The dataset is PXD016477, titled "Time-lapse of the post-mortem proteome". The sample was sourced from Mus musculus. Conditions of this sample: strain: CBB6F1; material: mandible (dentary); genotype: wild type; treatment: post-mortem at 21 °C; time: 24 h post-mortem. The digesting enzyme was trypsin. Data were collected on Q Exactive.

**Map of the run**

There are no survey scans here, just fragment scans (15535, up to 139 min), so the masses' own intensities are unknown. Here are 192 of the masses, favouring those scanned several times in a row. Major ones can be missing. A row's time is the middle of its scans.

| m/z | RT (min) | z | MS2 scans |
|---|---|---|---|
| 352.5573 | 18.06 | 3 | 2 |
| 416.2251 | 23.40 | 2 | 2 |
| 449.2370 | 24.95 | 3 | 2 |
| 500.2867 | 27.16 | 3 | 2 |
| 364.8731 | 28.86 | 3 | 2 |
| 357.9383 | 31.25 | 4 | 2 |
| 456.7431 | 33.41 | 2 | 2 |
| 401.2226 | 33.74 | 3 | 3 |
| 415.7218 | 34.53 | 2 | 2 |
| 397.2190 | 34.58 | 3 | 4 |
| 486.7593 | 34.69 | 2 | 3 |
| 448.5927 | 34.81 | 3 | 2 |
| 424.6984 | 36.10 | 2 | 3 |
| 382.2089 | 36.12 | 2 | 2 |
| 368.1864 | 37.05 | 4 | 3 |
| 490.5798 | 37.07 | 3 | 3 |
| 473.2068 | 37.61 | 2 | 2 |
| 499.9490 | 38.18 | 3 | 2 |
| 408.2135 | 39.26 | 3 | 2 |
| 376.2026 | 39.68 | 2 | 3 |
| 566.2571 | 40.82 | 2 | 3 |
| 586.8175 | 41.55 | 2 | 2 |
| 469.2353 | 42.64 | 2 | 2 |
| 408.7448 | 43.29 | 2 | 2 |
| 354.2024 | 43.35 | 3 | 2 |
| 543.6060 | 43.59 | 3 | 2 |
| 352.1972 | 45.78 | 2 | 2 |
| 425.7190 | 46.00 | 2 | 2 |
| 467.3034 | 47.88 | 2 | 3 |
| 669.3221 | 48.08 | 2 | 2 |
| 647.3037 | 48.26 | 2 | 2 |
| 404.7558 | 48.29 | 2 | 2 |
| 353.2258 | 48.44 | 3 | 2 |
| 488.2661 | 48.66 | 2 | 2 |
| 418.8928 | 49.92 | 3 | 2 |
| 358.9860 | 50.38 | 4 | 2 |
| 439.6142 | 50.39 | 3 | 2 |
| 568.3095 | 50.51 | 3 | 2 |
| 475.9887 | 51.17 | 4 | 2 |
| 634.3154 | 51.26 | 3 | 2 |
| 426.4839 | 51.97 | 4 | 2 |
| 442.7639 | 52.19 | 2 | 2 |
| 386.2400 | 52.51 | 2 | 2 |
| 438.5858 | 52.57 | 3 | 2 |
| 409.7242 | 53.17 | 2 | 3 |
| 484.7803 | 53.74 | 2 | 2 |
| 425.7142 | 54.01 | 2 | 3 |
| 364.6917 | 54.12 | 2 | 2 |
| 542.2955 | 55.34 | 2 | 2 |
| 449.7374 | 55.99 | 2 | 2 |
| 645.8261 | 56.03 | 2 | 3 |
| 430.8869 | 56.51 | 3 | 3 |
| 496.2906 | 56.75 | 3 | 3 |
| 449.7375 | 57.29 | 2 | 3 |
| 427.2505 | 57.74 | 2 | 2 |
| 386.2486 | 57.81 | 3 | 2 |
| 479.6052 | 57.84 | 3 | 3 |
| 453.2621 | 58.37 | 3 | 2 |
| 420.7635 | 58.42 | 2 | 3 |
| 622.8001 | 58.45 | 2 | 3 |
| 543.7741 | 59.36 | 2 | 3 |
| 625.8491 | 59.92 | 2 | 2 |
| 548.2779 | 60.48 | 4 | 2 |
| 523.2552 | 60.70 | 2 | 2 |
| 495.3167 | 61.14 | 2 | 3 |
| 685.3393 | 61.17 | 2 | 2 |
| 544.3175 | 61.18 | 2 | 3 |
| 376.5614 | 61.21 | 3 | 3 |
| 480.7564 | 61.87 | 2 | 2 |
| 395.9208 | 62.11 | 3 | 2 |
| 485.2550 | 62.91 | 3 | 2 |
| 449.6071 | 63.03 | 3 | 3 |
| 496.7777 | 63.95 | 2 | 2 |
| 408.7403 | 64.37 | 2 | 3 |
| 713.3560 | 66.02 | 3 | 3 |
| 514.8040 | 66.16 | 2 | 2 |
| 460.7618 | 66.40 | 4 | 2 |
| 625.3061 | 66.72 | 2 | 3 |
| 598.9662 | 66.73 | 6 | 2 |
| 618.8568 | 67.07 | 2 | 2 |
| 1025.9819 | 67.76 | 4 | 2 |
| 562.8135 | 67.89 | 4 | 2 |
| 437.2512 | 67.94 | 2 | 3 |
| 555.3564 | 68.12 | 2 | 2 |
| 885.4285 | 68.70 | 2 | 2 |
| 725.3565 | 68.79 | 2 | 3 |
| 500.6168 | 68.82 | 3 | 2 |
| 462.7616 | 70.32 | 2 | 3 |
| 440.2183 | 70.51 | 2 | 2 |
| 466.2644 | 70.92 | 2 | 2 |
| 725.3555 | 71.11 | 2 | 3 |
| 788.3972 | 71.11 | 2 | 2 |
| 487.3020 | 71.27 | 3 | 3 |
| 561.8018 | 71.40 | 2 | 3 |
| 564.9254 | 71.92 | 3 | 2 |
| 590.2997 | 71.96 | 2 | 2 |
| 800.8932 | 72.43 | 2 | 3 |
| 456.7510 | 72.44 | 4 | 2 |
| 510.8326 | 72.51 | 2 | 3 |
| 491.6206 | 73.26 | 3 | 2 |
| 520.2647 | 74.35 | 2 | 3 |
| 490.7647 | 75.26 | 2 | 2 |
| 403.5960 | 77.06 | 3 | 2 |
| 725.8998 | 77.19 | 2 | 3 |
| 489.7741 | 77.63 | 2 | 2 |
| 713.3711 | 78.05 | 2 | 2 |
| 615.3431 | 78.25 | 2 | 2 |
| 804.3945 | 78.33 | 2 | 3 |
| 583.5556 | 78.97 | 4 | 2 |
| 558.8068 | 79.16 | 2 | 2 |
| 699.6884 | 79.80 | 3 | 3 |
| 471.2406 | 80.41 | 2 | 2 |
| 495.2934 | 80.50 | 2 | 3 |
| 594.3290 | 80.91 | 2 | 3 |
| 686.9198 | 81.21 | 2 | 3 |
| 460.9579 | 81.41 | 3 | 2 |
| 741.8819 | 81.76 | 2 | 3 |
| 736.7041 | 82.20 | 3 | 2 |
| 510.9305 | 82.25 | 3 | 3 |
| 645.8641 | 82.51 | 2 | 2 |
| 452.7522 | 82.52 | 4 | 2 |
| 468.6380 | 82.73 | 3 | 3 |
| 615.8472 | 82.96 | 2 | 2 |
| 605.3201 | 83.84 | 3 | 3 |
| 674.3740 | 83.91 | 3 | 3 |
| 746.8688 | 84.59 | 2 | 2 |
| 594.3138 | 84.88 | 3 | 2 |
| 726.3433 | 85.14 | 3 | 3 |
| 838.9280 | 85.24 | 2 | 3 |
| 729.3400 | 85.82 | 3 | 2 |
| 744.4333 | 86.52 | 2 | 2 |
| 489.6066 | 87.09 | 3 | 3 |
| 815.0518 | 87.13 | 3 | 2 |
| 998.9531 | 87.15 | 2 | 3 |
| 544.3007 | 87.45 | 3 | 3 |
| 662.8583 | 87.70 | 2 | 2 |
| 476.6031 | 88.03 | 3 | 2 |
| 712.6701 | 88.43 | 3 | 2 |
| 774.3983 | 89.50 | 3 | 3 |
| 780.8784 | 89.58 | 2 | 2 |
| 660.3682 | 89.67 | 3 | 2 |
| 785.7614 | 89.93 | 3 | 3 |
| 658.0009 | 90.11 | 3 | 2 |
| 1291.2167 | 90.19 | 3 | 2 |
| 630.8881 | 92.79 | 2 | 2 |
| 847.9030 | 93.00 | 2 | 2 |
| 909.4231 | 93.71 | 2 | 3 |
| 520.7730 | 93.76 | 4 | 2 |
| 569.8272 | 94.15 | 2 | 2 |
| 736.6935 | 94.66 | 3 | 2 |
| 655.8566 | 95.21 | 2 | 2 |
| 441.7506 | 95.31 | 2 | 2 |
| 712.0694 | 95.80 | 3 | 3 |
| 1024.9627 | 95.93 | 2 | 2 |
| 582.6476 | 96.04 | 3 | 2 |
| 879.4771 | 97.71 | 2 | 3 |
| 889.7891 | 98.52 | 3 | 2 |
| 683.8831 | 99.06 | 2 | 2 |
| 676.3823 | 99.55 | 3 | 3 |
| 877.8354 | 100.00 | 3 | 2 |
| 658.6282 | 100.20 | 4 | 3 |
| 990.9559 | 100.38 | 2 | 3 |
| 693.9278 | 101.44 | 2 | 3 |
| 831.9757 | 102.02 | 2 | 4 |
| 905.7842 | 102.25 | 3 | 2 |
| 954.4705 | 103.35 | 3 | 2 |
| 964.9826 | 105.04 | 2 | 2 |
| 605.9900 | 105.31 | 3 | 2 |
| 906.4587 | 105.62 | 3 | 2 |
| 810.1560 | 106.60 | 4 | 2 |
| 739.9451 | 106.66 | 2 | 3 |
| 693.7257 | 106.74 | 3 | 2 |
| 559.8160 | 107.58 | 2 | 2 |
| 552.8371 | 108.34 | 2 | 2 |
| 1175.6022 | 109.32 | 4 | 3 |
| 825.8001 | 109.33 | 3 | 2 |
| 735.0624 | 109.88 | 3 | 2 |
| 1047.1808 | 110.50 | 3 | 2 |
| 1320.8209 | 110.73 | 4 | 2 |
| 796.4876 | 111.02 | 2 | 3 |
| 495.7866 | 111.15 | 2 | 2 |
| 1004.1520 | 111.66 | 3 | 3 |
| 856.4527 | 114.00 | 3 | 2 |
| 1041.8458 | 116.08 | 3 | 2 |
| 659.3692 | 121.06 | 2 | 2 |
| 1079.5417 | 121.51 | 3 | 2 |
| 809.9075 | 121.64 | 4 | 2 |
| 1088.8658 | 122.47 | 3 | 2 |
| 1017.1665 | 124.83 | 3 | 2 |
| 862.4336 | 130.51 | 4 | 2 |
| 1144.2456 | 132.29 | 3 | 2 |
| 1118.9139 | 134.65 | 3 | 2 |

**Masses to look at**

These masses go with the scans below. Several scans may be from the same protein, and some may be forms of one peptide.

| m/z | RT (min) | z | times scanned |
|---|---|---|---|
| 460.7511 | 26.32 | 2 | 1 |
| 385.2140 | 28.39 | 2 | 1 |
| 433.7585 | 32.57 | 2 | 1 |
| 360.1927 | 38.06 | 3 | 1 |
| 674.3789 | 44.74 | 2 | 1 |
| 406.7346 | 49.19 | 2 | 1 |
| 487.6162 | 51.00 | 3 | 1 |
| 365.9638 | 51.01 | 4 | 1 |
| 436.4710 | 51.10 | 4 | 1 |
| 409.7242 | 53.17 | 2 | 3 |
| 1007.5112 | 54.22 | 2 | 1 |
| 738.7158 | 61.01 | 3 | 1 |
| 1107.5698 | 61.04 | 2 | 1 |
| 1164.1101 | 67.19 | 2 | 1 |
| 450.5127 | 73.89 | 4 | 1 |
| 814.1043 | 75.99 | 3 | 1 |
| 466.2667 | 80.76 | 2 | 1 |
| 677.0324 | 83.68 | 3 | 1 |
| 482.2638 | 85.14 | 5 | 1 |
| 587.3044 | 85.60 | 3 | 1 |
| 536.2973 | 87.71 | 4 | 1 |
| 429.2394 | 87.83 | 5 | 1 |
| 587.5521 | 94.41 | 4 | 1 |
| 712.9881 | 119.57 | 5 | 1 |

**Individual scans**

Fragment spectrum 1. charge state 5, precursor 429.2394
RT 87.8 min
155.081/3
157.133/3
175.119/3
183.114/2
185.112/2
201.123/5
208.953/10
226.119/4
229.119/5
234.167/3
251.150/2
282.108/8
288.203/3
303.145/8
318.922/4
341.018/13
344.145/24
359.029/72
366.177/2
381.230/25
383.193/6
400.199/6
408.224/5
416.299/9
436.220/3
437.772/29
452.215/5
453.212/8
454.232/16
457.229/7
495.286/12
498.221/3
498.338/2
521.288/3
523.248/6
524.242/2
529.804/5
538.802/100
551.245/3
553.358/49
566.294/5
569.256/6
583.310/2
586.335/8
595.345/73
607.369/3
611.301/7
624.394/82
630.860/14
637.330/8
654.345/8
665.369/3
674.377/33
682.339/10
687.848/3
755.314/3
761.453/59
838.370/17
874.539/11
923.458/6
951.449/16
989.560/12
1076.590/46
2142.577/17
Peak annotations: y1 +R (175.119); y2 +L (288.203); y3 +K (416.299); y4 +H (553.358); y5 +A (624.394); y6 +H (761.453); y6 2+ (381.230); y7 +L (874.539); y7 2+ (437.772); y8 +D (989.560); y8 2+ (495.286); y9 +S (1076.590); y9 2+ (538.802); y10 2+ +L (595.345); y11 2+ +A (630.860); y12 2+ +S (674.377); b2 +LD (229.119); b3 +D (344.145); b4 +L (457.229); b6 +PG (611.301); b7 +A (682.339); y5-NH3 (607.369); y10-H2O 2+ (586.335); y12-H2O 2+ (665.369); a2 (201.123); a6 (583.310); a7 (654.345); int PG (155.081); int PGA (226.119); int LH (251.150); int DLH (366.177); int DLPG (383.193); int SDLH (453.212)
Peptide call: LDDLPGALSALSDLHAHKLR (almost certain, 99%)
From: Hemoglobin subunit alpha (Hba, P01942) (or a close relative)

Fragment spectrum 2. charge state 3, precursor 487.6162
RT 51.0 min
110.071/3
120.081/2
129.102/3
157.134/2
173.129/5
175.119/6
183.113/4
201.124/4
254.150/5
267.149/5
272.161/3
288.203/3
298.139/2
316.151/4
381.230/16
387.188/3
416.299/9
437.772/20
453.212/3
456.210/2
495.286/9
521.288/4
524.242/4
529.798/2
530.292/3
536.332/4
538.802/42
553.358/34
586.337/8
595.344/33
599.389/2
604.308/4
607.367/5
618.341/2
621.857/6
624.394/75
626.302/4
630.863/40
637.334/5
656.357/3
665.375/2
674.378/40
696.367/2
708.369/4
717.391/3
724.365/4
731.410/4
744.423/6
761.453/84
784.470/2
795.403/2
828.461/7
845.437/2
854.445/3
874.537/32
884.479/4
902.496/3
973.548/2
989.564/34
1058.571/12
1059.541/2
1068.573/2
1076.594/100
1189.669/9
Relative to scan 1, the neutral mass is about 681.33 Da lighter. The peaks in common include scan 1's y7 2+, y8, y8 2+, y9, y9 2+, y10 2+, y11 2+ and y12 2+.
Peak annotations: y1 +R (175.119); y2 +L (288.203); y3 +K (416.299); y4 +H (553.358); y5 +A (624.394); y6 +H (761.453); y6 2+ (381.230); y7 +L (874.537); y7 2+ (437.772); y8 +D (989.564); y8 2+ (495.286); y9 +S (1076.594); y9 2+ (538.802); y10 2+ +L (595.344); y11 2+ +A (630.863); y12 2+ +S (674.378); b2 +LS (201.124); b3 +A (272.161); y4-NH3 (536.332); y5-NH3 (607.367); y6-NH3 (744.423); y9-H2O 2+ (529.798); y9-NH3 2+ (530.292); y10-H2O 2+ (586.337); y11-H2O 2+ (621.857); y12-H2O 2+ (665.375); b2-H2O (183.113); b3-H2O (254.150); a2 (173.129); int LSD-H2O (298.139); int LSD (316.151); int ALSD (387.188); int SDLH (453.212); immonium H (110.071)
Peptide call: LSALSDLHAHKLR (almost certain, 99%)
From: Hemoglobin subunit alpha (Hba, P01942) (or a close relative)

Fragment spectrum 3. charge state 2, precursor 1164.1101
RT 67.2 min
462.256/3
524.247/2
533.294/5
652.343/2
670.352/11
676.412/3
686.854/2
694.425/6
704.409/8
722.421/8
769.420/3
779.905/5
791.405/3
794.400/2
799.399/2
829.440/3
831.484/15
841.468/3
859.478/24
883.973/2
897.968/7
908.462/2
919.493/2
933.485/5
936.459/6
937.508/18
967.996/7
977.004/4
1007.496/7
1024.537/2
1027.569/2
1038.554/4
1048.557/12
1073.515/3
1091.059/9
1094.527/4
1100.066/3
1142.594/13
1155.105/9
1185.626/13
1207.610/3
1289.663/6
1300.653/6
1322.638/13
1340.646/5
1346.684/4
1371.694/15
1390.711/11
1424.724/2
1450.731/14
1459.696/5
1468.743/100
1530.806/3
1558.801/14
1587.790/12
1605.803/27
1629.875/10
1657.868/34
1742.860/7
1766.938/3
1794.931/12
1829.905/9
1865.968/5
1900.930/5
Peak annotations: y4 (462.256); y5 +A (533.294); y6 +H (670.352); y7 +V (769.420); y9 +PA (937.508); y10 +T (1038.554); y11 +F (1185.626); y12 +D (1300.653); y13 +A (1371.694); y14 +P (1468.743); y15 +H (1605.803); y16 +H (1742.860); y17 +S (1829.905); y18 +A (1900.930); b7 (722.421); b8 +H (859.478); b10 +PA (1027.569); b11 +D (1142.594); b12 +F (1289.663); b13 +T (1390.711); b15 +PA (1558.801); b15 2+ (779.905); b16 +V (1657.868); b16 2+ (829.440); b17 +H (1794.931); b17 2+ (897.968); b18 +A (1865.968); b18 2+ (933.485); b19 2+ +S (977.004); b21 2+ +LD (1091.059); y6-H2O (652.343); y9-H2O (919.493); y14-H2O (1450.731); y15-H2O (1587.790); y15-H2O 2+ (794.400); b7-H2O (704.409); b8-H2O (841.468); b13-H2O 2+ (686.854); b19-H2O 2+ (967.996); b20-H2O 2+ (1024.537); a7 (694.425); a8 (831.484); a15 (1530.806); a16 (1629.875); a17 (1766.938); p-H2O 2+ (1155.105)
Peptide call: LVTLASHHPADFTPAVHASLDK (almost certain, 99%)
From: Hemoglobin subunit alpha (Hba, P01942) (or a close relative)

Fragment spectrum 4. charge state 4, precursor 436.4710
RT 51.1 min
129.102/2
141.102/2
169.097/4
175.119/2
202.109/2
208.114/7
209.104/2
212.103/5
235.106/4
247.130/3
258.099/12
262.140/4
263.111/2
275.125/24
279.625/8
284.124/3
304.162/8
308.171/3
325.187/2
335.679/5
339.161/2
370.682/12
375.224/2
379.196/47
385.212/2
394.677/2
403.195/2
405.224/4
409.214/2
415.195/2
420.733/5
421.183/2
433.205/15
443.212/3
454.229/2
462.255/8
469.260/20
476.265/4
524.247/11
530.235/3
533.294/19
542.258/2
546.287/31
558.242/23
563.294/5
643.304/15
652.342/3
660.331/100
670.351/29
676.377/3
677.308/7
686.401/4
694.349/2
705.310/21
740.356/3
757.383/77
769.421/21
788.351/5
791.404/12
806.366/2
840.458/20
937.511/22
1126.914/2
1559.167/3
Against scan 3, the neutral mass is about 584.35 Da lighter. Shared peaks include that scan's y4, y5, y6, y7 and y9. Moved by the same mass: that scan's b8 to 275.125 (b2 here), b10 to 443.212 (b4 here), b11 to 558.242 (b5 here), b12 to 705.310 (b6 here), b13 to 806.366 (b7 here).
Peak annotations: y2 +DK (262.140); y3 +L (375.224); y4 +S (462.255); y5 +A (533.294); y6 +H (670.351); y6 2+ (335.679); y7 +V (769.421); y7 2+ (385.212); y8 +A (840.458); y8 2+ (420.733); y9 +P (937.511); y9 2+ (469.260); b2 +HH (275.125); b4 +PA (443.212); b5 +D (558.242); b5 2+ (279.625); b6 +F (705.310); b7 +T (806.366); y1-H2O (129.102); y6-H2O (652.342); b7-H2O (788.351); b7-H2O 2+ (394.677); a2 (247.130); int PAD (284.124); int AVH (308.171); int PAVH (405.224); int HPAD (421.183); int PAVHA (476.265); int PAVHAS (563.294)
Peptide call: HHPADFTPAVHASLDK (almost certain, 99%)
From: Hemoglobin subunit alpha (Hba, P01942) (or a close relative)

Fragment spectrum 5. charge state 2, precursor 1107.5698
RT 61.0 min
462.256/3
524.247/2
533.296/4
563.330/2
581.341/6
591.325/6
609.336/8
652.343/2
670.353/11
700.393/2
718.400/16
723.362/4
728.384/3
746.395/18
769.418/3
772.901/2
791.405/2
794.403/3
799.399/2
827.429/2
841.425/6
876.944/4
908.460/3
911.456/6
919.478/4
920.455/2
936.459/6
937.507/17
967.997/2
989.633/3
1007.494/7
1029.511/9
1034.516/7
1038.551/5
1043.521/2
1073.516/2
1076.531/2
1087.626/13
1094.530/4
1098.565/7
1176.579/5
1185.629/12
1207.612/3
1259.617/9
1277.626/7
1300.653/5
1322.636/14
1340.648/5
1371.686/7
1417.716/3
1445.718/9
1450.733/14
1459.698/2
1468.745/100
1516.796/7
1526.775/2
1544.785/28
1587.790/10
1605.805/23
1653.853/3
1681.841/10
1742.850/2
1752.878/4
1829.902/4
Against scan 3, the neutral mass is about 113.08 Da lighter. Shared peaks include scan 3's y10, y11, y12, y13, y14, y15, y16 and y17. Moved by the same mass: that scan's b7 to 609.336 (b6 here), b8 to 746.395 (b7 here), b11 to 1029.511 (b10 here), b12 to 1176.579 (b11 here), b13 to 1277.626 (b12 here).
Peak annotations: y4 (462.256); y5 +A (533.296); y6 +H (670.353); y7 +V (769.418); y9 +PA (937.507); y10 +T (1038.551); y11 +F (1185.629); y12 +D (1300.653); y13 +A (1371.686); y14 +P (1468.745); y15 +H (1605.805); y16 +H (1742.850); y17 +S (1829.902); b6 (609.336); b7 +H (746.395); b10 +PAD (1029.511); b11 +F (1176.579); b12 +T (1277.626); b14 +PA (1445.718); b14 2+ (723.362); b15 +V (1544.785); b15 2+ (772.901); b16 +H (1681.841); b16 2+ (841.425); b17 +A (1752.878); b17 2+ (876.944); b18 2+ +S (920.455); b20 2+ +LD (1034.516); y6-H2O (652.343); y14-H2O (1450.733); y15-H2O (1587.790); y15-H2O 2+ (794.403); b6-H2O (591.325); b7-H2O (728.384); b12-H2O (1259.617); b15-H2O (1526.775); b18-H2O 2+ (911.456); b19-H2O 2+ (967.997); a6 (581.341); a7 (718.400); a14 (1417.716); a15 (1516.796); a16 (1653.853); p-H2O 2+ (1098.565)
Peptide call: VTLASHHPADFTPAVHASLDK (almost certain, 99%)
From: Hemoglobin subunit alpha (Hba, P01942) (or a close relative)

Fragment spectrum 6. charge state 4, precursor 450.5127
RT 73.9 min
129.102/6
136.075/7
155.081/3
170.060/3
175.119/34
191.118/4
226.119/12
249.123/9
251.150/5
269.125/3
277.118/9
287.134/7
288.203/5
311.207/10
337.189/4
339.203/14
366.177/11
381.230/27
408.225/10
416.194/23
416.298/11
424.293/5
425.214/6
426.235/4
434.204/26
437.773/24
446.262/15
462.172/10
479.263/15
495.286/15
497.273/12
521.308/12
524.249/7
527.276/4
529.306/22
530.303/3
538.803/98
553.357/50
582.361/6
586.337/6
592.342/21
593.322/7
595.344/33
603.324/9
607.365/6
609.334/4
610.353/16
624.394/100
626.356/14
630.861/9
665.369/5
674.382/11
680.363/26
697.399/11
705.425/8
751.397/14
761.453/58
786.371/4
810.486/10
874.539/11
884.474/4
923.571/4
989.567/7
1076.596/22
Relative to scan 2, the neutral mass is about 338.19 Da heavier. The peaks in common include that scan's y7 2+, y8, y8 2+, y9, y9 2+, y10 2+, y11 2+ and y12 2+. Moved by the same mass: scan 2's b3 to 610.353 (b7 here).
Peak annotations: y1 +R (175.119); y2 +L (288.203); y3 +K (416.298); y4 +H (553.357); y5 +A (624.394); y6 +H (761.453); y6 2+ (381.230); y7 +L (874.539); y7 2+ (437.773); y8 +D (989.567); y8 2+ (495.286); y9 +S (1076.596); y9 2+ (538.803); y10 2+ +L (595.344); y11 2+ +A (630.861); y12 2+ +S (674.382); y15 3+ +GAL (530.303); b4 (339.203); b7 +LSA (610.353); y5-NH3 (607.365); y10-H2O 2+ (586.337); y12-H2O 2+ (665.369); b6-H2O (521.308); b7-H2O (592.342); b8-H2O (705.425); a4 (311.207); a7 (582.361); int PG (155.081); int PGA (226.119); int LH (251.150); int DLH (366.177); int PGALS (426.235); int PGALSA (497.273)
Peptide call: LPGALSALSDLHAHKLR (almost certain, 99%)
From: Hemoglobin subunit alpha (Hba, P01942) (or a close relative)

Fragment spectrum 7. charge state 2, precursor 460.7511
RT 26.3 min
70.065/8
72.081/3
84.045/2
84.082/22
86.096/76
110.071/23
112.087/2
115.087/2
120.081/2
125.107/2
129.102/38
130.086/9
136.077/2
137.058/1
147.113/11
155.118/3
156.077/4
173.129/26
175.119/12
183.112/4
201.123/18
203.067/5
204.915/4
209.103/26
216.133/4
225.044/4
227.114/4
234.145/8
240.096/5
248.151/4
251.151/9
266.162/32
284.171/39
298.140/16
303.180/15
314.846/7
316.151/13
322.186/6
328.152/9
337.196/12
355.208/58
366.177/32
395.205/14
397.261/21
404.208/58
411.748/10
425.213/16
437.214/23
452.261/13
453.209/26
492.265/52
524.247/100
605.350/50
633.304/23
Peak annotations: y1 +K (147.113); y2 +H (284.171); y3 +A (355.208); y4 +H (492.265); y5 +L (605.350); y5 2+ (303.180); y7 2+ +SD (404.208); b2 +LS (201.123); b3 +D (316.151); y1-H2O (129.102); y1-NH3 (130.086); y2-H2O (266.162); y3-H2O (337.196); y7-H2O 2+ (395.205); b2-H2O (183.112); b3-H2O (298.140); a2 (173.129); int SD (203.067); int HA (209.103); int LH (251.151); int LHA (322.186); int DLH (366.177); int DLHA (437.214); int SDLH (453.209); immonium K-NH3 (84.082); immonium L/I (86.096); immonium H (110.071)
Peptide call: LSDLHAHK (almost certain, 99%)
From: Hemoglobin subunit alpha (Hba, P01942) (or a close relative)

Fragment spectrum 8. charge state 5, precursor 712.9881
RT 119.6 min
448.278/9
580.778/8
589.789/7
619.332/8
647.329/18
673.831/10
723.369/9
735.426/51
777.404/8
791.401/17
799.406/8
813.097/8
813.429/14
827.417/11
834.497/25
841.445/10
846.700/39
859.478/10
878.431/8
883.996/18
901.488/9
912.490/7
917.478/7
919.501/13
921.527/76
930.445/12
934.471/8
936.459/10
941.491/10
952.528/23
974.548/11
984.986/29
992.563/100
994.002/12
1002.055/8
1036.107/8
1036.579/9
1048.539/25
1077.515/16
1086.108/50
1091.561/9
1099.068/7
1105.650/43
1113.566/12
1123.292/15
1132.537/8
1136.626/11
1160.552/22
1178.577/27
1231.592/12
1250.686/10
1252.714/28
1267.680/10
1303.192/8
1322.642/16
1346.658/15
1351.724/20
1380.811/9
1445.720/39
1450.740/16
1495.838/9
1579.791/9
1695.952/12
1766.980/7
Peak annotations: y4 (448.278); y7 +STV (735.426); y8 +V (834.497); y9 +S (921.527); y10 +A (992.563); y11 +L (1105.650); y12 +F (1252.714); y13 +K (1380.811); y14 +D (1495.838); y16 +SL (1695.952); y17 +A (1766.980); y17 2+ (883.996); y18 2+ +H (952.528); y19 2+ +V (1002.055); y21 2+ +PA (1086.108); y22 2+ +T (1136.626); y24 2+ +DF (1267.680); y25 2+ +A (1303.192); y26 2+ +P (1351.724); y26 3+ (901.488); b8 (859.478); y10-H2O (974.548)
Peptide call: LVTLASHHPADFTPAVHASLDKFLASVSTVLTSK (about even, 50%); or LVTLASHHPADFTPAVHASLDKFIASVSTVLTSK (about even, 50%)
From: Hemoglobin subunit alpha (Hba, P01942) (or a close relative)

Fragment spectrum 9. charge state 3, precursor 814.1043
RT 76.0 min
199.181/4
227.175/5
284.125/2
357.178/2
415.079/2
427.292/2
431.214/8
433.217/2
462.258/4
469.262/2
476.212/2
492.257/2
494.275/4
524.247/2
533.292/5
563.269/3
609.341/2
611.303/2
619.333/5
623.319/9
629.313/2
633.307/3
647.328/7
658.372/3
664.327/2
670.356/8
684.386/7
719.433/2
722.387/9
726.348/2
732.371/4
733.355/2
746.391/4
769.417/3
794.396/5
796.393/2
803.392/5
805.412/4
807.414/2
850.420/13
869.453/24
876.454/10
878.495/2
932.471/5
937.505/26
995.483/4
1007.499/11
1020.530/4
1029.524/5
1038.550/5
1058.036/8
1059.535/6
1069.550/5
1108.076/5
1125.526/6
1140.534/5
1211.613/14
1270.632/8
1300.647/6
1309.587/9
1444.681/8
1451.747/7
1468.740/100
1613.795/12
Compared with scan 3, this peptide measures about 113.09 Da heavier. The peaks in common include that scan's y4, y5, y6, y7, y9, y10, y12 and y14.
Peak annotations: y4 (462.258); y5 +A (533.292); y6 +H (670.356); y7 +V (769.417); y9 +PA (937.505); y9 2+ (469.262); y10 +T (1038.550); y12 +DF (1300.647); y14 +PA (1468.740); y15 2+ +H (803.392); y19 2+ (1007.499); y20 2+ +T (1058.036); b2 +LL (227.175); b4 +VT (427.292); y10-H2O (1020.530); y14-NH3 2+ (726.348); y15-H2O 2+ (794.396); b12-H2O 2+ (619.333); a2 (199.181); int PAD (284.125)
Peptide call: LLVTLASHHPADFTPAVHASLDK (almost certain, 99%)
From: Hemoglobin subunit alpha (Hba, P01942) (or a close relative)

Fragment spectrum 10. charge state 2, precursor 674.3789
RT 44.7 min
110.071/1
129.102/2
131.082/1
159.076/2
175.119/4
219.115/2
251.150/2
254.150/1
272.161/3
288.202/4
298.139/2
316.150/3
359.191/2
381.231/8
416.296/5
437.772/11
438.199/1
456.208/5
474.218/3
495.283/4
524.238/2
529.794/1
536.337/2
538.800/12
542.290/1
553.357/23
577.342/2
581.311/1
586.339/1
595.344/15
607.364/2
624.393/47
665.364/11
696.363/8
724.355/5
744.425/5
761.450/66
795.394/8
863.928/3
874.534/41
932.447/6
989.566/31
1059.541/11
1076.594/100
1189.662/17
Against scan 2, this peptide measures about 113.08 Da lighter. Shared peaks include scan 2's y6 2+, y7, y7 2+, y8, y8 2+, y9, y9 2+ and y10 2+. Moved by the same mass: that scan's b3 to 159.076 (b2 here).
Peak annotations: y1 +R (175.119); y2 +L (288.202); y3 +K (416.296); y4 +H (553.357); y5 +A (624.393); y6 +H (761.450); y6 2+ (381.231); y7 +L (874.534); y7 2+ (437.772); y8 +D (989.566); y8 2+ (495.283); y9 +S (1076.594); y9 2+ (538.800); y10 +L (1189.662); y10 2+ (595.344); b2 +SA (159.076); b3 +L (272.161); b4 +S (359.191); b5 +D (474.218); b7 +LH (724.355); b8 +A (795.394); b9 +H (932.447); y4-NH3 (536.337); y5-NH3 (607.364); y6-NH3 (744.425); y9-H2O 2+ (529.794); y10-H2O 2+ (586.339); b3-H2O (254.150); b5-H2O (456.208); a2 (131.082); a7 (696.363); p-H2O 2+ (665.364); int LH (251.150); int LSD-H2O (298.139); int LSD (316.150); immonium H (110.071)
Peptide call: SALSDLHAHKLR (almost certain, 99%)
From: Hemoglobin subunit alpha (Hba, P01942) (or a close relative)

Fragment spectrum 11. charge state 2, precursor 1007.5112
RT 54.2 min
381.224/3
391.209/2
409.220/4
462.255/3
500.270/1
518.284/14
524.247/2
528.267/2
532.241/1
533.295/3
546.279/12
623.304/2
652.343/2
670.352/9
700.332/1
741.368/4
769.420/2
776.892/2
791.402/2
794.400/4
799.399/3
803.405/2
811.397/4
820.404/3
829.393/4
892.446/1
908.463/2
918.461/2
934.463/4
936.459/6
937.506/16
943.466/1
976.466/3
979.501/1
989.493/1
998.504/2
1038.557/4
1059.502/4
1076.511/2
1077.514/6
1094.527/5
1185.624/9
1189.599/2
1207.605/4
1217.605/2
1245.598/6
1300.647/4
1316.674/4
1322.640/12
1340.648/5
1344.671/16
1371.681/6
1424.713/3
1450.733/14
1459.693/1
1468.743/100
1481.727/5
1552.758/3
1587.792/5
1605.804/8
Against scan 5, the neutral mass is about 200.12 Da lighter. Shared peaks include scan 5's y7, y9, y10, y11, y12, y13, y14 and y15. Shifted by that mass: scan 5's b6 to 409.220 (b4 here), b7 to 546.279 (b5 here), b10 to 829.393 (b8 here), b11 to 976.466 (b9 here), b12 to 1077.514 (b10 here).
Peak annotations: y4 (462.255); y5 +A (533.295); y6 +H (670.352); y7 +V (769.420); y9 +PA (937.506); y10 +T (1038.557); y11 +F (1185.624); y12 +D (1300.647); y13 +A (1371.681); y14 +P (1468.743); y15 +H (1605.804); y15 2+ (803.405); b4 (409.220); b5 +H (546.279); b8 +PAD (829.393); b9 +F (976.466); b10 +T (1077.514); b12 +PA (1245.598); b12 2+ (623.304); b13 +V (1344.671); b14 +H (1481.727); b14 2+ (741.368); b15 +A (1552.758); b15 2+ (776.892); b16 2+ +S (820.404); b18 2+ +LD (934.463); y6-H2O (652.343); y14-H2O (1450.733); y15-H2O (1587.792); y15-H2O 2+ (794.400); b4-H2O (391.209); b5-H2O (528.267); b10-H2O (1059.502); a4 (381.224); a5 (518.284); a12 (1217.605); a13 (1316.674); p-H2O 2+ (998.504); int PADFT (532.241)
Peptide call: LASHHPADFTPAVHASLDK (almost certain, 99%)
From: Hemoglobin subunit alpha (Hba, P01942) (or a close relative)

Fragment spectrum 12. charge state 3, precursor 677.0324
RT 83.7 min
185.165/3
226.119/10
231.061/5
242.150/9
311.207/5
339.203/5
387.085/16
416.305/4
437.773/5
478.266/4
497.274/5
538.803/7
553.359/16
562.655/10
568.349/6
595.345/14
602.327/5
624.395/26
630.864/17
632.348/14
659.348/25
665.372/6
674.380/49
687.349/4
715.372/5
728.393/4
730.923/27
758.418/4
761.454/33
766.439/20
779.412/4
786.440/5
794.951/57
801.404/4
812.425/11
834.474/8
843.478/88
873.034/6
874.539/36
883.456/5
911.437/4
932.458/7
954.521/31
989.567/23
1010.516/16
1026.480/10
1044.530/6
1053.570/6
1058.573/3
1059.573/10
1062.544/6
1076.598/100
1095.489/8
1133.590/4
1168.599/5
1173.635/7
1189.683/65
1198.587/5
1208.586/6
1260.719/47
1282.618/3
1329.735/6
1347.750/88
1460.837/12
Against scan 1, this peptide measures about 113.09 Da lighter. Recurring here: scan 1's y7, y7 2+, y8, y9, y9 2+, y10 2+, y11 2+ and y12 2+. Shifted by that mass: scan 1's b3 to 231.061 (b2 here).
Peak annotations: y4 (553.359); y5 +A (624.395); y6 +H (761.454); y7 +L (874.539); y7 2+ (437.773); y8 +D (989.567); y9 +S (1076.598); y9 2+ (538.803); y10 +L (1189.683); y10 2+ (595.345); y11 +A (1260.719); y11 2+ (630.864); y12 +S (1347.750); y12 2+ (674.380); y13 +L (1460.837); y13 2+ (730.923); y14 2+ +A (766.439); y15 2+ +G (794.951); y16 2+ +P (843.478); y16 3+ (562.655); b2 +DD (231.061); y9-NH3 (1059.573); y12-H2O (1329.735); y12-H2O 2+ (665.372); y15-NH3 2+ (786.440); y16-H2O 2+ (834.474); int PGA (226.119); int GAL (242.150); int LPGA (339.203); int PGALSA (497.274)
Peptide call: DDLPGALSALSDLHAHKLR (almost certain, 99%)
From: Hemoglobin subunit alpha (Hba, P01942) (or a close relative)

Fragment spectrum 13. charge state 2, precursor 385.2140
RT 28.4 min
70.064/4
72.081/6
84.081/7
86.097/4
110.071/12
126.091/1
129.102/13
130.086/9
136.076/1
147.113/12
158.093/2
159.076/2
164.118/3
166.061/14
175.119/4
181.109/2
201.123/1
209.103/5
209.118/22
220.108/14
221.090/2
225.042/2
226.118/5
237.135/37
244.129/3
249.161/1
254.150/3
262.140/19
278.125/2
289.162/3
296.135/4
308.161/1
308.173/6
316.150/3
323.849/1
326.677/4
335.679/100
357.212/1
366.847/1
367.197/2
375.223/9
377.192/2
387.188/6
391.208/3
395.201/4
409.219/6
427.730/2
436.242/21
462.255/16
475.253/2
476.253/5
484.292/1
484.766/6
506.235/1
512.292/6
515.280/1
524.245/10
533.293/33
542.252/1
Relative to scan 4, the neutral mass is about 973.44 Da lighter. Shared peaks include scan 4's y2, y3, y4, y5 and y6 2+.
Peak annotations: y1 +K (147.113); y2 +D (262.140); y3 +L (375.223); y4 +S (462.255); y5 +A (533.293); y6 2+ +H (335.679); b2 +VH (237.135); b3 +A (308.173); b4 +S (395.201); y1-H2O (129.102); y1-NH3 (130.086); y2-H2O (244.129); y3-H2O (357.212); y5-H2O (515.280); y6-H2O 2+ (326.677); b4-H2O (377.192); int AS (159.076); int HA-CO (181.109); int SL (201.123); int HA (209.103); int HAS-H2O (278.125); int HAS (296.135); int SLD (316.150); int ASLD (387.188); int HASL (409.219); immonium V (72.081); immonium K-NH3 (84.081); immonium L/I (86.097); immonium H (110.071)
Peptide call: VHASLDK (almost certain, 99%)
From: Hemoglobin subunit alpha (Hba, P01942) (or a close relative)

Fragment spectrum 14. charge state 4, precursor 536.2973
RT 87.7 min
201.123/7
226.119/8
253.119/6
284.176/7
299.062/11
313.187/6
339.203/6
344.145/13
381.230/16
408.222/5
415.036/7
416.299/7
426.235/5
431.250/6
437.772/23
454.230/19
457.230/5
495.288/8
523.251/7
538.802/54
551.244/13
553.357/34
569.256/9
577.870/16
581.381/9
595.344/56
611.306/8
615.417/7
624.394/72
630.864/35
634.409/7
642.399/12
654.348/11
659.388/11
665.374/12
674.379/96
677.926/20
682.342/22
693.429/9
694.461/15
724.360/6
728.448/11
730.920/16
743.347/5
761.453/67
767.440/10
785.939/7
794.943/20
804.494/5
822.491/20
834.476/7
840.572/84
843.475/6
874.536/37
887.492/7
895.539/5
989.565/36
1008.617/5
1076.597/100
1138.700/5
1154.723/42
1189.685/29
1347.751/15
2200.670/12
The same neutral mass as scan 1, in a different charge state and at about the same time. The peaks in common include that scan's y7 2+, y8, y8 2+, y9, y9 2+, y10 2+, y11 2+ and y12 2+.
Peak annotations: y3 +KLR (416.299); y4 +H (553.357); y5 +A (624.394); y6 +H (761.453); y6 2+ (381.230); y7 +L (874.536); y7 2+ (437.772); y8 +D (989.565); y8 2+ (495.288); y9 +S (1076.597); y9 2+ (538.802); y10 +L (1189.685); y10 2+ (595.344); y11 2+ +A (630.864); y12 +S (1347.751); y12 2+ (674.379); y13 2+ +L (730.920); y15 2+ +GA (794.943); y16 2+ +P (843.475); b3 +LDD (344.145); b4 +L (457.230); b6 +PG (611.306); b7 +A (682.342); y12-H2O 2+ (665.374); y15-H2O 2+ (785.939); y16-H2O 2+ (834.476); a2 (201.123); a7 (654.348); int PGA (226.119); int LPGA (339.203); int PGALS (426.235)
Peptide call: LDDLPGALSALSDLHAHKLR (almost certain, 99%)
From: Hemoglobin subunit alpha (Hba, P01942) (or a close relative)

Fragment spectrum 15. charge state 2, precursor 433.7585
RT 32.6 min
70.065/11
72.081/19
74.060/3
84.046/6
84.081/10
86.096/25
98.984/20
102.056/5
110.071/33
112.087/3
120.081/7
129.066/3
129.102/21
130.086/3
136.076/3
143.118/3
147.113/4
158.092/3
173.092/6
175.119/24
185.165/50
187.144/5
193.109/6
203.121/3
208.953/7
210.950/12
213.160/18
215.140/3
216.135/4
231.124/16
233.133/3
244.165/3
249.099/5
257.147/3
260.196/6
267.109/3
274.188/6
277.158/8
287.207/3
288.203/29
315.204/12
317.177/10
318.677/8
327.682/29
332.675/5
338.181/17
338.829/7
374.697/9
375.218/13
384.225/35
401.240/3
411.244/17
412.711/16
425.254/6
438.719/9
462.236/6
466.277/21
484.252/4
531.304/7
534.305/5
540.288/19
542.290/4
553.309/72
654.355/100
Peak annotations: y1 +R (175.119); y2 +Y (338.181); y3 +K (466.277); y4 +S (553.309); y4 2+ (277.158); y5 +T (654.355); y5 2+ (327.682); y6 2+ +L (384.225); b2 +VL (213.160); b4 +TS (401.240); y1-NH3 (158.092); y5-H2O 2+ (318.677); y6-H2O 2+ (375.218); a2 (185.165); int LT-CO (187.144); int LT (215.140); int SK (216.135); immonium V (72.081); immonium T (74.060); immonium K-NH3 (84.081); immonium L/I (86.096); immonium R-NH3 (112.087); immonium Y (136.076)
Peptide call: VLTSKYR (almost certain, 99%)
From: Hemoglobin subunit alpha (Hba, P01942) (or a close relative)

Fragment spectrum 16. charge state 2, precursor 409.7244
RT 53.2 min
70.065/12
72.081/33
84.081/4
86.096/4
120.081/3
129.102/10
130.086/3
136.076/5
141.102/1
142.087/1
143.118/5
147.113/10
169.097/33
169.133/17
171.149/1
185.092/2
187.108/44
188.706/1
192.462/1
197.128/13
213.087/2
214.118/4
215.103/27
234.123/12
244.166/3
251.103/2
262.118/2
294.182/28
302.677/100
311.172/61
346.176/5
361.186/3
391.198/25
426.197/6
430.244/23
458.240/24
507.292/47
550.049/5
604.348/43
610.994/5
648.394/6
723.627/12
Peak annotations: y1 +K (147.113); y2 +F (294.182); y4 +VN (507.292); y5 +P (604.348); y5 2+ (302.677); b2 +VD (215.103); y1-H2O (129.102); y1-NH3 (130.086); y3-NH3 (391.198); a2 (187.108); int PV-CO (169.133); int DP-CO (185.092); int PV (197.128); int DP (213.087); int VN (214.118); int NF-CO (234.123); int NF (262.118); int PVN (311.172); int VNF (361.186); int DPVN (426.197); int PVNF (458.240); immonium P (70.065); immonium V (72.081); immonium K-NH3 (84.081); immonium F (120.081)
Peptide call: VDPVNFK (more likely than not, 80%)
From: Hemoglobin subunit alpha (Hba, P01942) (or a close relative), if the peptide is right

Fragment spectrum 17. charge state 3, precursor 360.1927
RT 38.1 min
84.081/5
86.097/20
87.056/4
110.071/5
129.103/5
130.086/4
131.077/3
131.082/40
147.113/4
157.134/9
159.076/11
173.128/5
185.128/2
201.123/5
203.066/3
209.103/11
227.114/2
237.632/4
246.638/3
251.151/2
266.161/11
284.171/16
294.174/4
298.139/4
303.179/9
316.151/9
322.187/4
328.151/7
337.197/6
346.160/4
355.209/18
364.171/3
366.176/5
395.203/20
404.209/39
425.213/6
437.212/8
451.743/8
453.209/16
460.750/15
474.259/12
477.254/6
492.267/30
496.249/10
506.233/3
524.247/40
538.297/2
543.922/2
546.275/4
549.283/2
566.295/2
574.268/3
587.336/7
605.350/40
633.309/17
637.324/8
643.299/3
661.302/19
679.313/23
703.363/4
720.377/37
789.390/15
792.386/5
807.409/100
Against scan 7, the neutral mass is about 158.07 Da heavier. Shared peaks include scan 7's y1, y2, y3, y4, y5, y5 2+ and y7 2+.
Peak annotations: y1 +K (147.113); y2 +H (284.171); y3 +A (355.209); y4 +H (492.267); y4 2+ (246.638); y5 +L (605.350); y5 2+ (303.179); y6 +D (720.377); y7 +S (807.409); y7 2+ (404.209); y8 2+ +L (460.750); b2 +SA (159.076); y1-H2O (129.103); y1-NH3 (130.086); y2-H2O (266.161); y3-H2O (337.197); y4-H2O (474.259); y7-H2O 2+ (395.203); y8-H2O 2+ (451.743); a2 (131.082); int AL-CO (157.134); int LS-CO (173.128); int AL (185.128); int LS (201.123); int SD (203.066); int HA (209.103); int LH (251.151); int LSD-H2O (298.139); int LSD (316.151); int LHA (322.187); int HAH (346.160); int DLH (366.176); int DLHA (437.212); int SDLH (453.209); immonium K-NH3 (84.081); immonium L/I (86.097); immonium H (110.071)
Peptide call: SALSDLHAHK (almost certain, 99%)
From: Hemoglobin subunit alpha (Hba, P01942) (or a close relative)

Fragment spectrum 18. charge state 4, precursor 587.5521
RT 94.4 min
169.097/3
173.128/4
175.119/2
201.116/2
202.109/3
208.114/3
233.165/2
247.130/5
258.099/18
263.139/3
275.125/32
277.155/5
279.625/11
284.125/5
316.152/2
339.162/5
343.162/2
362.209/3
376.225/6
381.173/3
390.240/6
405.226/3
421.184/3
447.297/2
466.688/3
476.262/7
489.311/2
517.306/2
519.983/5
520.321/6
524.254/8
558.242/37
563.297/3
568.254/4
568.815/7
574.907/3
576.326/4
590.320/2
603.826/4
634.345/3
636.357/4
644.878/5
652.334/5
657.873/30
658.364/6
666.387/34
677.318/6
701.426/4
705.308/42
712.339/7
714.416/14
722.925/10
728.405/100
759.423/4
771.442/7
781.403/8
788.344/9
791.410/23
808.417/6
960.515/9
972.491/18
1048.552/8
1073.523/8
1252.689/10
Peak annotations: y5 (476.262); y7 2+ +KF (376.225); b2 +HH (275.125); b5 +PAD (558.242); b5 2+ (279.625); b6 +F (705.308); b10 (1073.523); y10-H2O (1048.552); b7-H2O (788.344); a2 (247.130); a6 (677.318); int PAD (284.125); int SLD (316.152); int PAVH (405.226); int HPAD (421.184); int PAVHAS (563.297)
Peptide call: HHPADFTPAVHASLDKFLASVS (about even, 45%); or HHPADFTPAVHASLDKFIASVS (about even, 45%)
From: Hemoglobin subunit alpha (Hba, P01942) (or a close relative)

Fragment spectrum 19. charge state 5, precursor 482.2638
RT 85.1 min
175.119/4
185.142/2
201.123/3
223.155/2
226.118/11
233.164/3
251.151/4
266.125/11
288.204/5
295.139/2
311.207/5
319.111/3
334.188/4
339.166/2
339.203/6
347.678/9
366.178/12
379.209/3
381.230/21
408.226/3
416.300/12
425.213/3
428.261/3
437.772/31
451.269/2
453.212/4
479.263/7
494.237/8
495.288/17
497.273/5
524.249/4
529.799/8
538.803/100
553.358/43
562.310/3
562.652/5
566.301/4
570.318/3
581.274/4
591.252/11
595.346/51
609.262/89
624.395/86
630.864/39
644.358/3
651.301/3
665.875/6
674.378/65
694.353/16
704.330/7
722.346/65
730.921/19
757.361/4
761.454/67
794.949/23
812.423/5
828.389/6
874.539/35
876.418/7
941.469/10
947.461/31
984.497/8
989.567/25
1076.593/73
Relative to scan 1, this peptide measures about 265.12 Da heavier. Shared peaks include that scan's y7 2+, y8, y8 2+, y9, y9 2+, y10 2+, y11 2+ and y12 2+. Moved by the same mass: scan 1's b2 to 494.237 (b5 here), b3 to 609.262 (b6 here), b4 to 722.346 (b7 here), b6 to 876.418 (b9 here), b7 to 947.461 (b10 here).
Peak annotations: y1 +R (175.119); y2 +L (288.204); y3 +K (416.300); y4 +H (553.358); y5 +A (624.395); y6 +H (761.454); y6 2+ (381.230); y7 +L (874.539); y7 2+ (437.772); y8 +D (989.567); y8 2+ (495.288); y9 +S (1076.593); y9 2+ (538.803); y10 2+ +L (595.346); y11 2+ +A (630.864); y12 2+ +S (674.378); y13 2+ +L (730.921); y15 2+ +GA (794.949); y16 3+ +P (562.652); b3 +AGH (266.125); b4 +L (379.209); b5 +D (494.237); b6 +D (609.262); b7 +L (722.346); b9 +PG (876.418); b10 +A (947.461); y9-H2O 2+ (529.799); b6-H2O (591.252); b7-H2O (704.330); a7 (694.353); int LS (201.123); int HL-CO (223.155); int PGA (226.118); int HL (251.151); int LPGA (339.203); int HLD (366.178); int SDLH (453.212); int PGALSA (497.273)
Peptide call: AGHLDDLPGALSALSDLHAHKLR (almost certain, 99%)
From: Hemoglobin subunit alpha (Hba, P01942) (or a close relative)

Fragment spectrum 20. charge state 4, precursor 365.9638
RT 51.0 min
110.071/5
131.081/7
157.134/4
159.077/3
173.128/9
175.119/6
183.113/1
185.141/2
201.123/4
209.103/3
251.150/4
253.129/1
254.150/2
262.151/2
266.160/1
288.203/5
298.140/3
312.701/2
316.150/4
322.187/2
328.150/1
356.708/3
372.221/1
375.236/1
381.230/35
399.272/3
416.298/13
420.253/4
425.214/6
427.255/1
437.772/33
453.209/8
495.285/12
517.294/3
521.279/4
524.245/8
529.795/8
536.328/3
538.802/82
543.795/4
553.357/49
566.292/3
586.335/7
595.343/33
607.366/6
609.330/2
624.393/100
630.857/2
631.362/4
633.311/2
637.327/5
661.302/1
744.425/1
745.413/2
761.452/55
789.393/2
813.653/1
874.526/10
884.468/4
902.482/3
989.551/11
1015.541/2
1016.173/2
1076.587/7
Same neutral mass as scan 2, in a different charge state and at about the same time. The peaks in common include scan 2's y6, y6 2+, y7 2+, y8 2+, y9, y9 2+, y10 2+ and y11 2+.
Peak annotations: y1 +R (175.119); y2 +L (288.203); y3 +K (416.298); y4 +H (553.357); y5 +A (624.393); y5 2+ (312.701); y6 +H (761.452); y6 2+ (381.230); y7 2+ +L (437.772); y8 2+ +D (495.285); y9 +S (1076.587); y9 2+ (538.802); y10 2+ +L (595.343); y11 2+ +A (630.857); b2 +LS (201.123); y3-NH3 (399.272); y4-NH3 (536.328); y5-NH3 (607.366); y6-NH3 (744.425); y9-H2O 2+ (529.795); y10-H2O 2+ (586.335); b2-H2O (183.113); b3-H2O (254.150); a2 (173.128); int SA-CO (131.081); int SA (159.077); int HA (209.103); int LH (251.150); int HK (266.160); int LSD-H2O (298.140); int LSD (316.150); int LHA (322.187); int SDLH (453.209); immonium H (110.071)
Peptide call: LSALSDLHAHKLR (almost certain, 99%)
From: Hemoglobin subunit alpha (Hba, P01942) (or a close relative)

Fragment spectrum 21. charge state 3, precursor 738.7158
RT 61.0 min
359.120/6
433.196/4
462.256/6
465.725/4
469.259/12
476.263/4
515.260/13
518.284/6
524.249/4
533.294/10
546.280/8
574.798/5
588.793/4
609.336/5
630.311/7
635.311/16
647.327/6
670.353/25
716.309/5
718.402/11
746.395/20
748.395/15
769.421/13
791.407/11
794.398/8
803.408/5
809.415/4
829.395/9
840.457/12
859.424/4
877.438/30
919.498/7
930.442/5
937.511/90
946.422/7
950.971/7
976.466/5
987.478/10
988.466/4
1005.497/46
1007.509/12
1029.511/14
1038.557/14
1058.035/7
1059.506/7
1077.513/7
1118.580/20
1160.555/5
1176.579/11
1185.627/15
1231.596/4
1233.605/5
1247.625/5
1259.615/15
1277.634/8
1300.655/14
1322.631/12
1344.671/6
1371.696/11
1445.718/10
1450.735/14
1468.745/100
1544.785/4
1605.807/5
Same neutral mass as scan 5, in a different charge state and at about the same time. The peaks in common include that scan's y7, y9, y10, y11, y12, y13, y14 and y15.
Peak annotations: y4 (462.256); y5 +A (533.294); y6 +H (670.353); y7 +V (769.421); y8 +A (840.457); y9 +P (937.511); y9 2+ (469.259); y10 +T (1038.557); y11 +F (1185.627); y12 +D (1300.655); y13 +A (1371.696); y14 +P (1468.745); y15 +H (1605.807); y15 2+ (803.408); y18 2+ +ASH (950.971); y19 2+ +L (1007.509); y20 2+ +T (1058.035); b6 (609.336); b7 +H (746.395); b10 +PAD (1029.511); b10 2+ (515.260); b11 +F (1176.579); b11 2+ (588.793); b12 +T (1277.634); b14 +PA (1445.718); b15 +V (1544.785); y9-H2O (919.498); y14-H2O (1450.735); y15-H2O 2+ (794.398); b12-H2O (1259.615); b12-H2O 2+ (630.311); a7 (718.402); int ASHH (433.196); int PAVHA (476.263)
Peptide call: VTLASHHPADFTPAVHASLDK (almost certain, 99%)
From: Hemoglobin subunit alpha (Hba, P01942) (or a close relative)

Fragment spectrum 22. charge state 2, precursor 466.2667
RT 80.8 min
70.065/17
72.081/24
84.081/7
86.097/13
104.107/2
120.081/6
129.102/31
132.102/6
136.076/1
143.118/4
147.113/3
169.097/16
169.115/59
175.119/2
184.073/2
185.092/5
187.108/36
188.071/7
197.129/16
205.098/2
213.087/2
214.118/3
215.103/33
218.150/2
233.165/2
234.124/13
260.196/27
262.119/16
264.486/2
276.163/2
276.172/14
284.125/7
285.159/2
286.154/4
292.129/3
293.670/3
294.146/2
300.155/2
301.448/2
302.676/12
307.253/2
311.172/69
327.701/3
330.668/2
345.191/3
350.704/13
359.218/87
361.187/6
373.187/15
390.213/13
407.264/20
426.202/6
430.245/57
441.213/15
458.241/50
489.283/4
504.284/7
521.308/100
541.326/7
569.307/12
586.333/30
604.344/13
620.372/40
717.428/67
Peak annotations: y1 +L (132.102); y2 +K (260.196); y3 +F (407.264); y4 +N (521.308); y5 +V (620.372); y6 +P (717.428); y6 2+ (359.218); b2 +VD (215.103); y4-NH3 (504.284); y6-NH3 2+ (350.704); b3-H2O (294.146); a2 (187.108); int DP-CO (185.092); int PV (197.129); int DP (213.087); int VN (214.118); int NF-CO (234.124); int NF (262.119); int FK (276.172); int PVN (311.172); int VNF (361.187); int NFK (390.213); int PVNF (458.241); int VNFK (489.283); int PVNFK (586.333); immonium P (70.065); immonium V (72.081); immonium K-NH3 (84.081); immonium L/I (86.097); immonium F (120.081)
Peptide call: VDPVNFKL (almost certain, 99%)
From: Hemoglobin subunit alpha (Hba, P01942) (or a close relative)

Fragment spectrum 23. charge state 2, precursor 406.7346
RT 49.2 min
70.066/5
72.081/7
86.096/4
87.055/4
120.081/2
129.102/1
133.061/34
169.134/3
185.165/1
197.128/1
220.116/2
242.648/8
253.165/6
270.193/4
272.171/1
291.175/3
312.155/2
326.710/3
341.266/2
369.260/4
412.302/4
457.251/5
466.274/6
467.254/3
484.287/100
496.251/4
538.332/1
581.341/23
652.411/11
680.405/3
Peak annotations: y1 +N (133.061); b2 +LR (270.193); b3 +V (369.260); b4 +D (484.287); b4 2+ (242.648); b5 +P (581.341); b5 2+ (291.175); b6 +V (680.405); y3-NH3 (312.155); b2-NH3 (253.165); b4-H2O (466.274); a3 (341.266); a6 (652.411); int PV-CO (169.134); int PV (197.128); immonium P (70.066); immonium V (72.081); immonium L/I (86.096); immonium N (87.055)
Peptide call: LRVDPVN (highly likely, 95%)
From: Hemoglobin subunit alpha (Hba, P01942) (or a close relative)

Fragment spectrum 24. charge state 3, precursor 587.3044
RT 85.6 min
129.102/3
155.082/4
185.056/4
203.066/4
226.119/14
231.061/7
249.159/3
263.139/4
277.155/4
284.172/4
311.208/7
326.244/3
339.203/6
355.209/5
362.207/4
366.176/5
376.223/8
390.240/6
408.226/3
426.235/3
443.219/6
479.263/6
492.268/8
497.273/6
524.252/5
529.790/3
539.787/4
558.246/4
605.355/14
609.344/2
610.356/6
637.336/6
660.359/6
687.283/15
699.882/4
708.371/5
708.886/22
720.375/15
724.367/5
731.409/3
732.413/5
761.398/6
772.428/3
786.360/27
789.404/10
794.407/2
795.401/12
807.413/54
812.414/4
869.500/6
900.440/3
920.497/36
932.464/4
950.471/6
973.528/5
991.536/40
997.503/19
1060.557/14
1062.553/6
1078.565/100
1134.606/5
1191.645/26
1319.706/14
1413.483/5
Against scan 12, the neutral mass is about 269.18 Da lighter. Recurring here: that scan's b2. Moved by the same mass: that scan's y4 to 284.172 (y2 here), y5 to 355.209 (y3 here), y6 to 492.268 (y4 here), y7 to 605.355 (y5 here), y8 to 720.375 (y6 here).
Peak annotations: y2 +HK (284.172); y3 +A (355.209); y4 +H (492.268); y5 +L (605.355); y6 +D (720.375); y7 +S (807.413); y8 +L (920.497); y9 +A (991.536); y10 +S (1078.565); y10 2+ (539.787); y11 +L (1191.645); y13 +GA (1319.706); y13 2+ (660.359); y14 2+ +P (708.886); b2 +DD (231.061); y1-H2O (129.102); y7-H2O (789.404); y9-H2O (973.528); y10-H2O (1060.557); y14-H2O 2+ (699.882); a2 (203.066); int PG (155.082); int PGA (226.119); int LPGA (339.203); int DLH (366.176); int PGALS (426.235); int PGALSA (497.273)
Peptide call: DDLPGALSALSDLHAHK (almost certain, 99%)
From: Hemoglobin subunit alpha (Hba, P01942) (or a close relative)

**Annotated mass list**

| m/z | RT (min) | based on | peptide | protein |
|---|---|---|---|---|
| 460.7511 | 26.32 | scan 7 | LSDLHAHK | Hba (or a close relative) |
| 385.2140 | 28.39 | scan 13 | VHASLDK | Hba (or a close relative) |
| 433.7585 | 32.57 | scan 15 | VLTSKYR | Hba (or a close relative) |
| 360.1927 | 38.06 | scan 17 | SALSDLHAHK | Hba (or a close relative) |
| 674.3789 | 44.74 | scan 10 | SALSDLHAHKLR | Hba (or a close relative) |
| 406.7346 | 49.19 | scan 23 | LRVDPVN | Hba (or a close relative) |
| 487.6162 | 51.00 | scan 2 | LSALSDLHAHKLR | Hba (or a close relative) |
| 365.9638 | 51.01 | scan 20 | LSALSDLHAHKLR | Hba (or a close relative) |
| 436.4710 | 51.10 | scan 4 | HHPADFTPAVHASLDK | Hba (or a close relative) |
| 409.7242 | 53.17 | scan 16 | VDPVNFK (uncertain) | Hba (or a close relative), if the peptide is right |
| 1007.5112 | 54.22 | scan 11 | LASHHPADFTPAVHASLDK | Hba (or a close relative) |
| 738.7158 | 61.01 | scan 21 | VTLASHHPADFTPAVHASLDK | Hba (or a close relative) |
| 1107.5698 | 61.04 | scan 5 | VTLASHHPADFTPAVHASLDK | Hba (or a close relative) |
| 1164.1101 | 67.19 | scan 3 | LVTLASHHPADFTPAVHASLDK | Hba (or a close relative) |
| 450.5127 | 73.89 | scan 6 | LPGALSALSDLHAHKLR | Hba (or a close relative) |
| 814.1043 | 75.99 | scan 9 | LLVTLASHHPADFTPAVHASLDK | Hba (or a close relative) |
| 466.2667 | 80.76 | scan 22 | VDPVNFKL | Hba (or a close relative) |
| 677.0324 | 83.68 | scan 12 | DDLPGALSALSDLHAHKLR | Hba (or a close relative) |
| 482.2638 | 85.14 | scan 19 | AGHLDDLPGALSALSDLHAHKLR | Hba (or a close relative) |
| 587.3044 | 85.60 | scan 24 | DDLPGALSALSDLHAHK | Hba (or a close relative) |
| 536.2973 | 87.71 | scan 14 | LDDLPGALSALSDLHAHKLR | Hba (or a close relative) |
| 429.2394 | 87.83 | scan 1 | LDDLPGALSALSDLHAHKLR | Hba (or a close relative) |
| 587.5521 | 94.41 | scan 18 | HHPADFTPAVHASLDKFLASVS (I or L uncertain) | Hba (or a close relative) |
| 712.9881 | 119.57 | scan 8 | LVTLASHHPADFTPAVHASLDKFLASVSTVLTSK (I or L uncertain) | Hba (or a close relative) |

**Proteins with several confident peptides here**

- Scans 1, 2, 3, 4, 5, 6, 7, 8, 9, 10, 11, 12, 13, 14, 15, 17, 18, 19, 20, 21, 22, 23 and 24: 20 peptides of Hemoglobin subunit alpha (Hba, P01942). These scans cover residues 71-101 and 106-142 of its 142 residues. 2 of the peptides could also come from a close relative. Scan 16 may belong here too.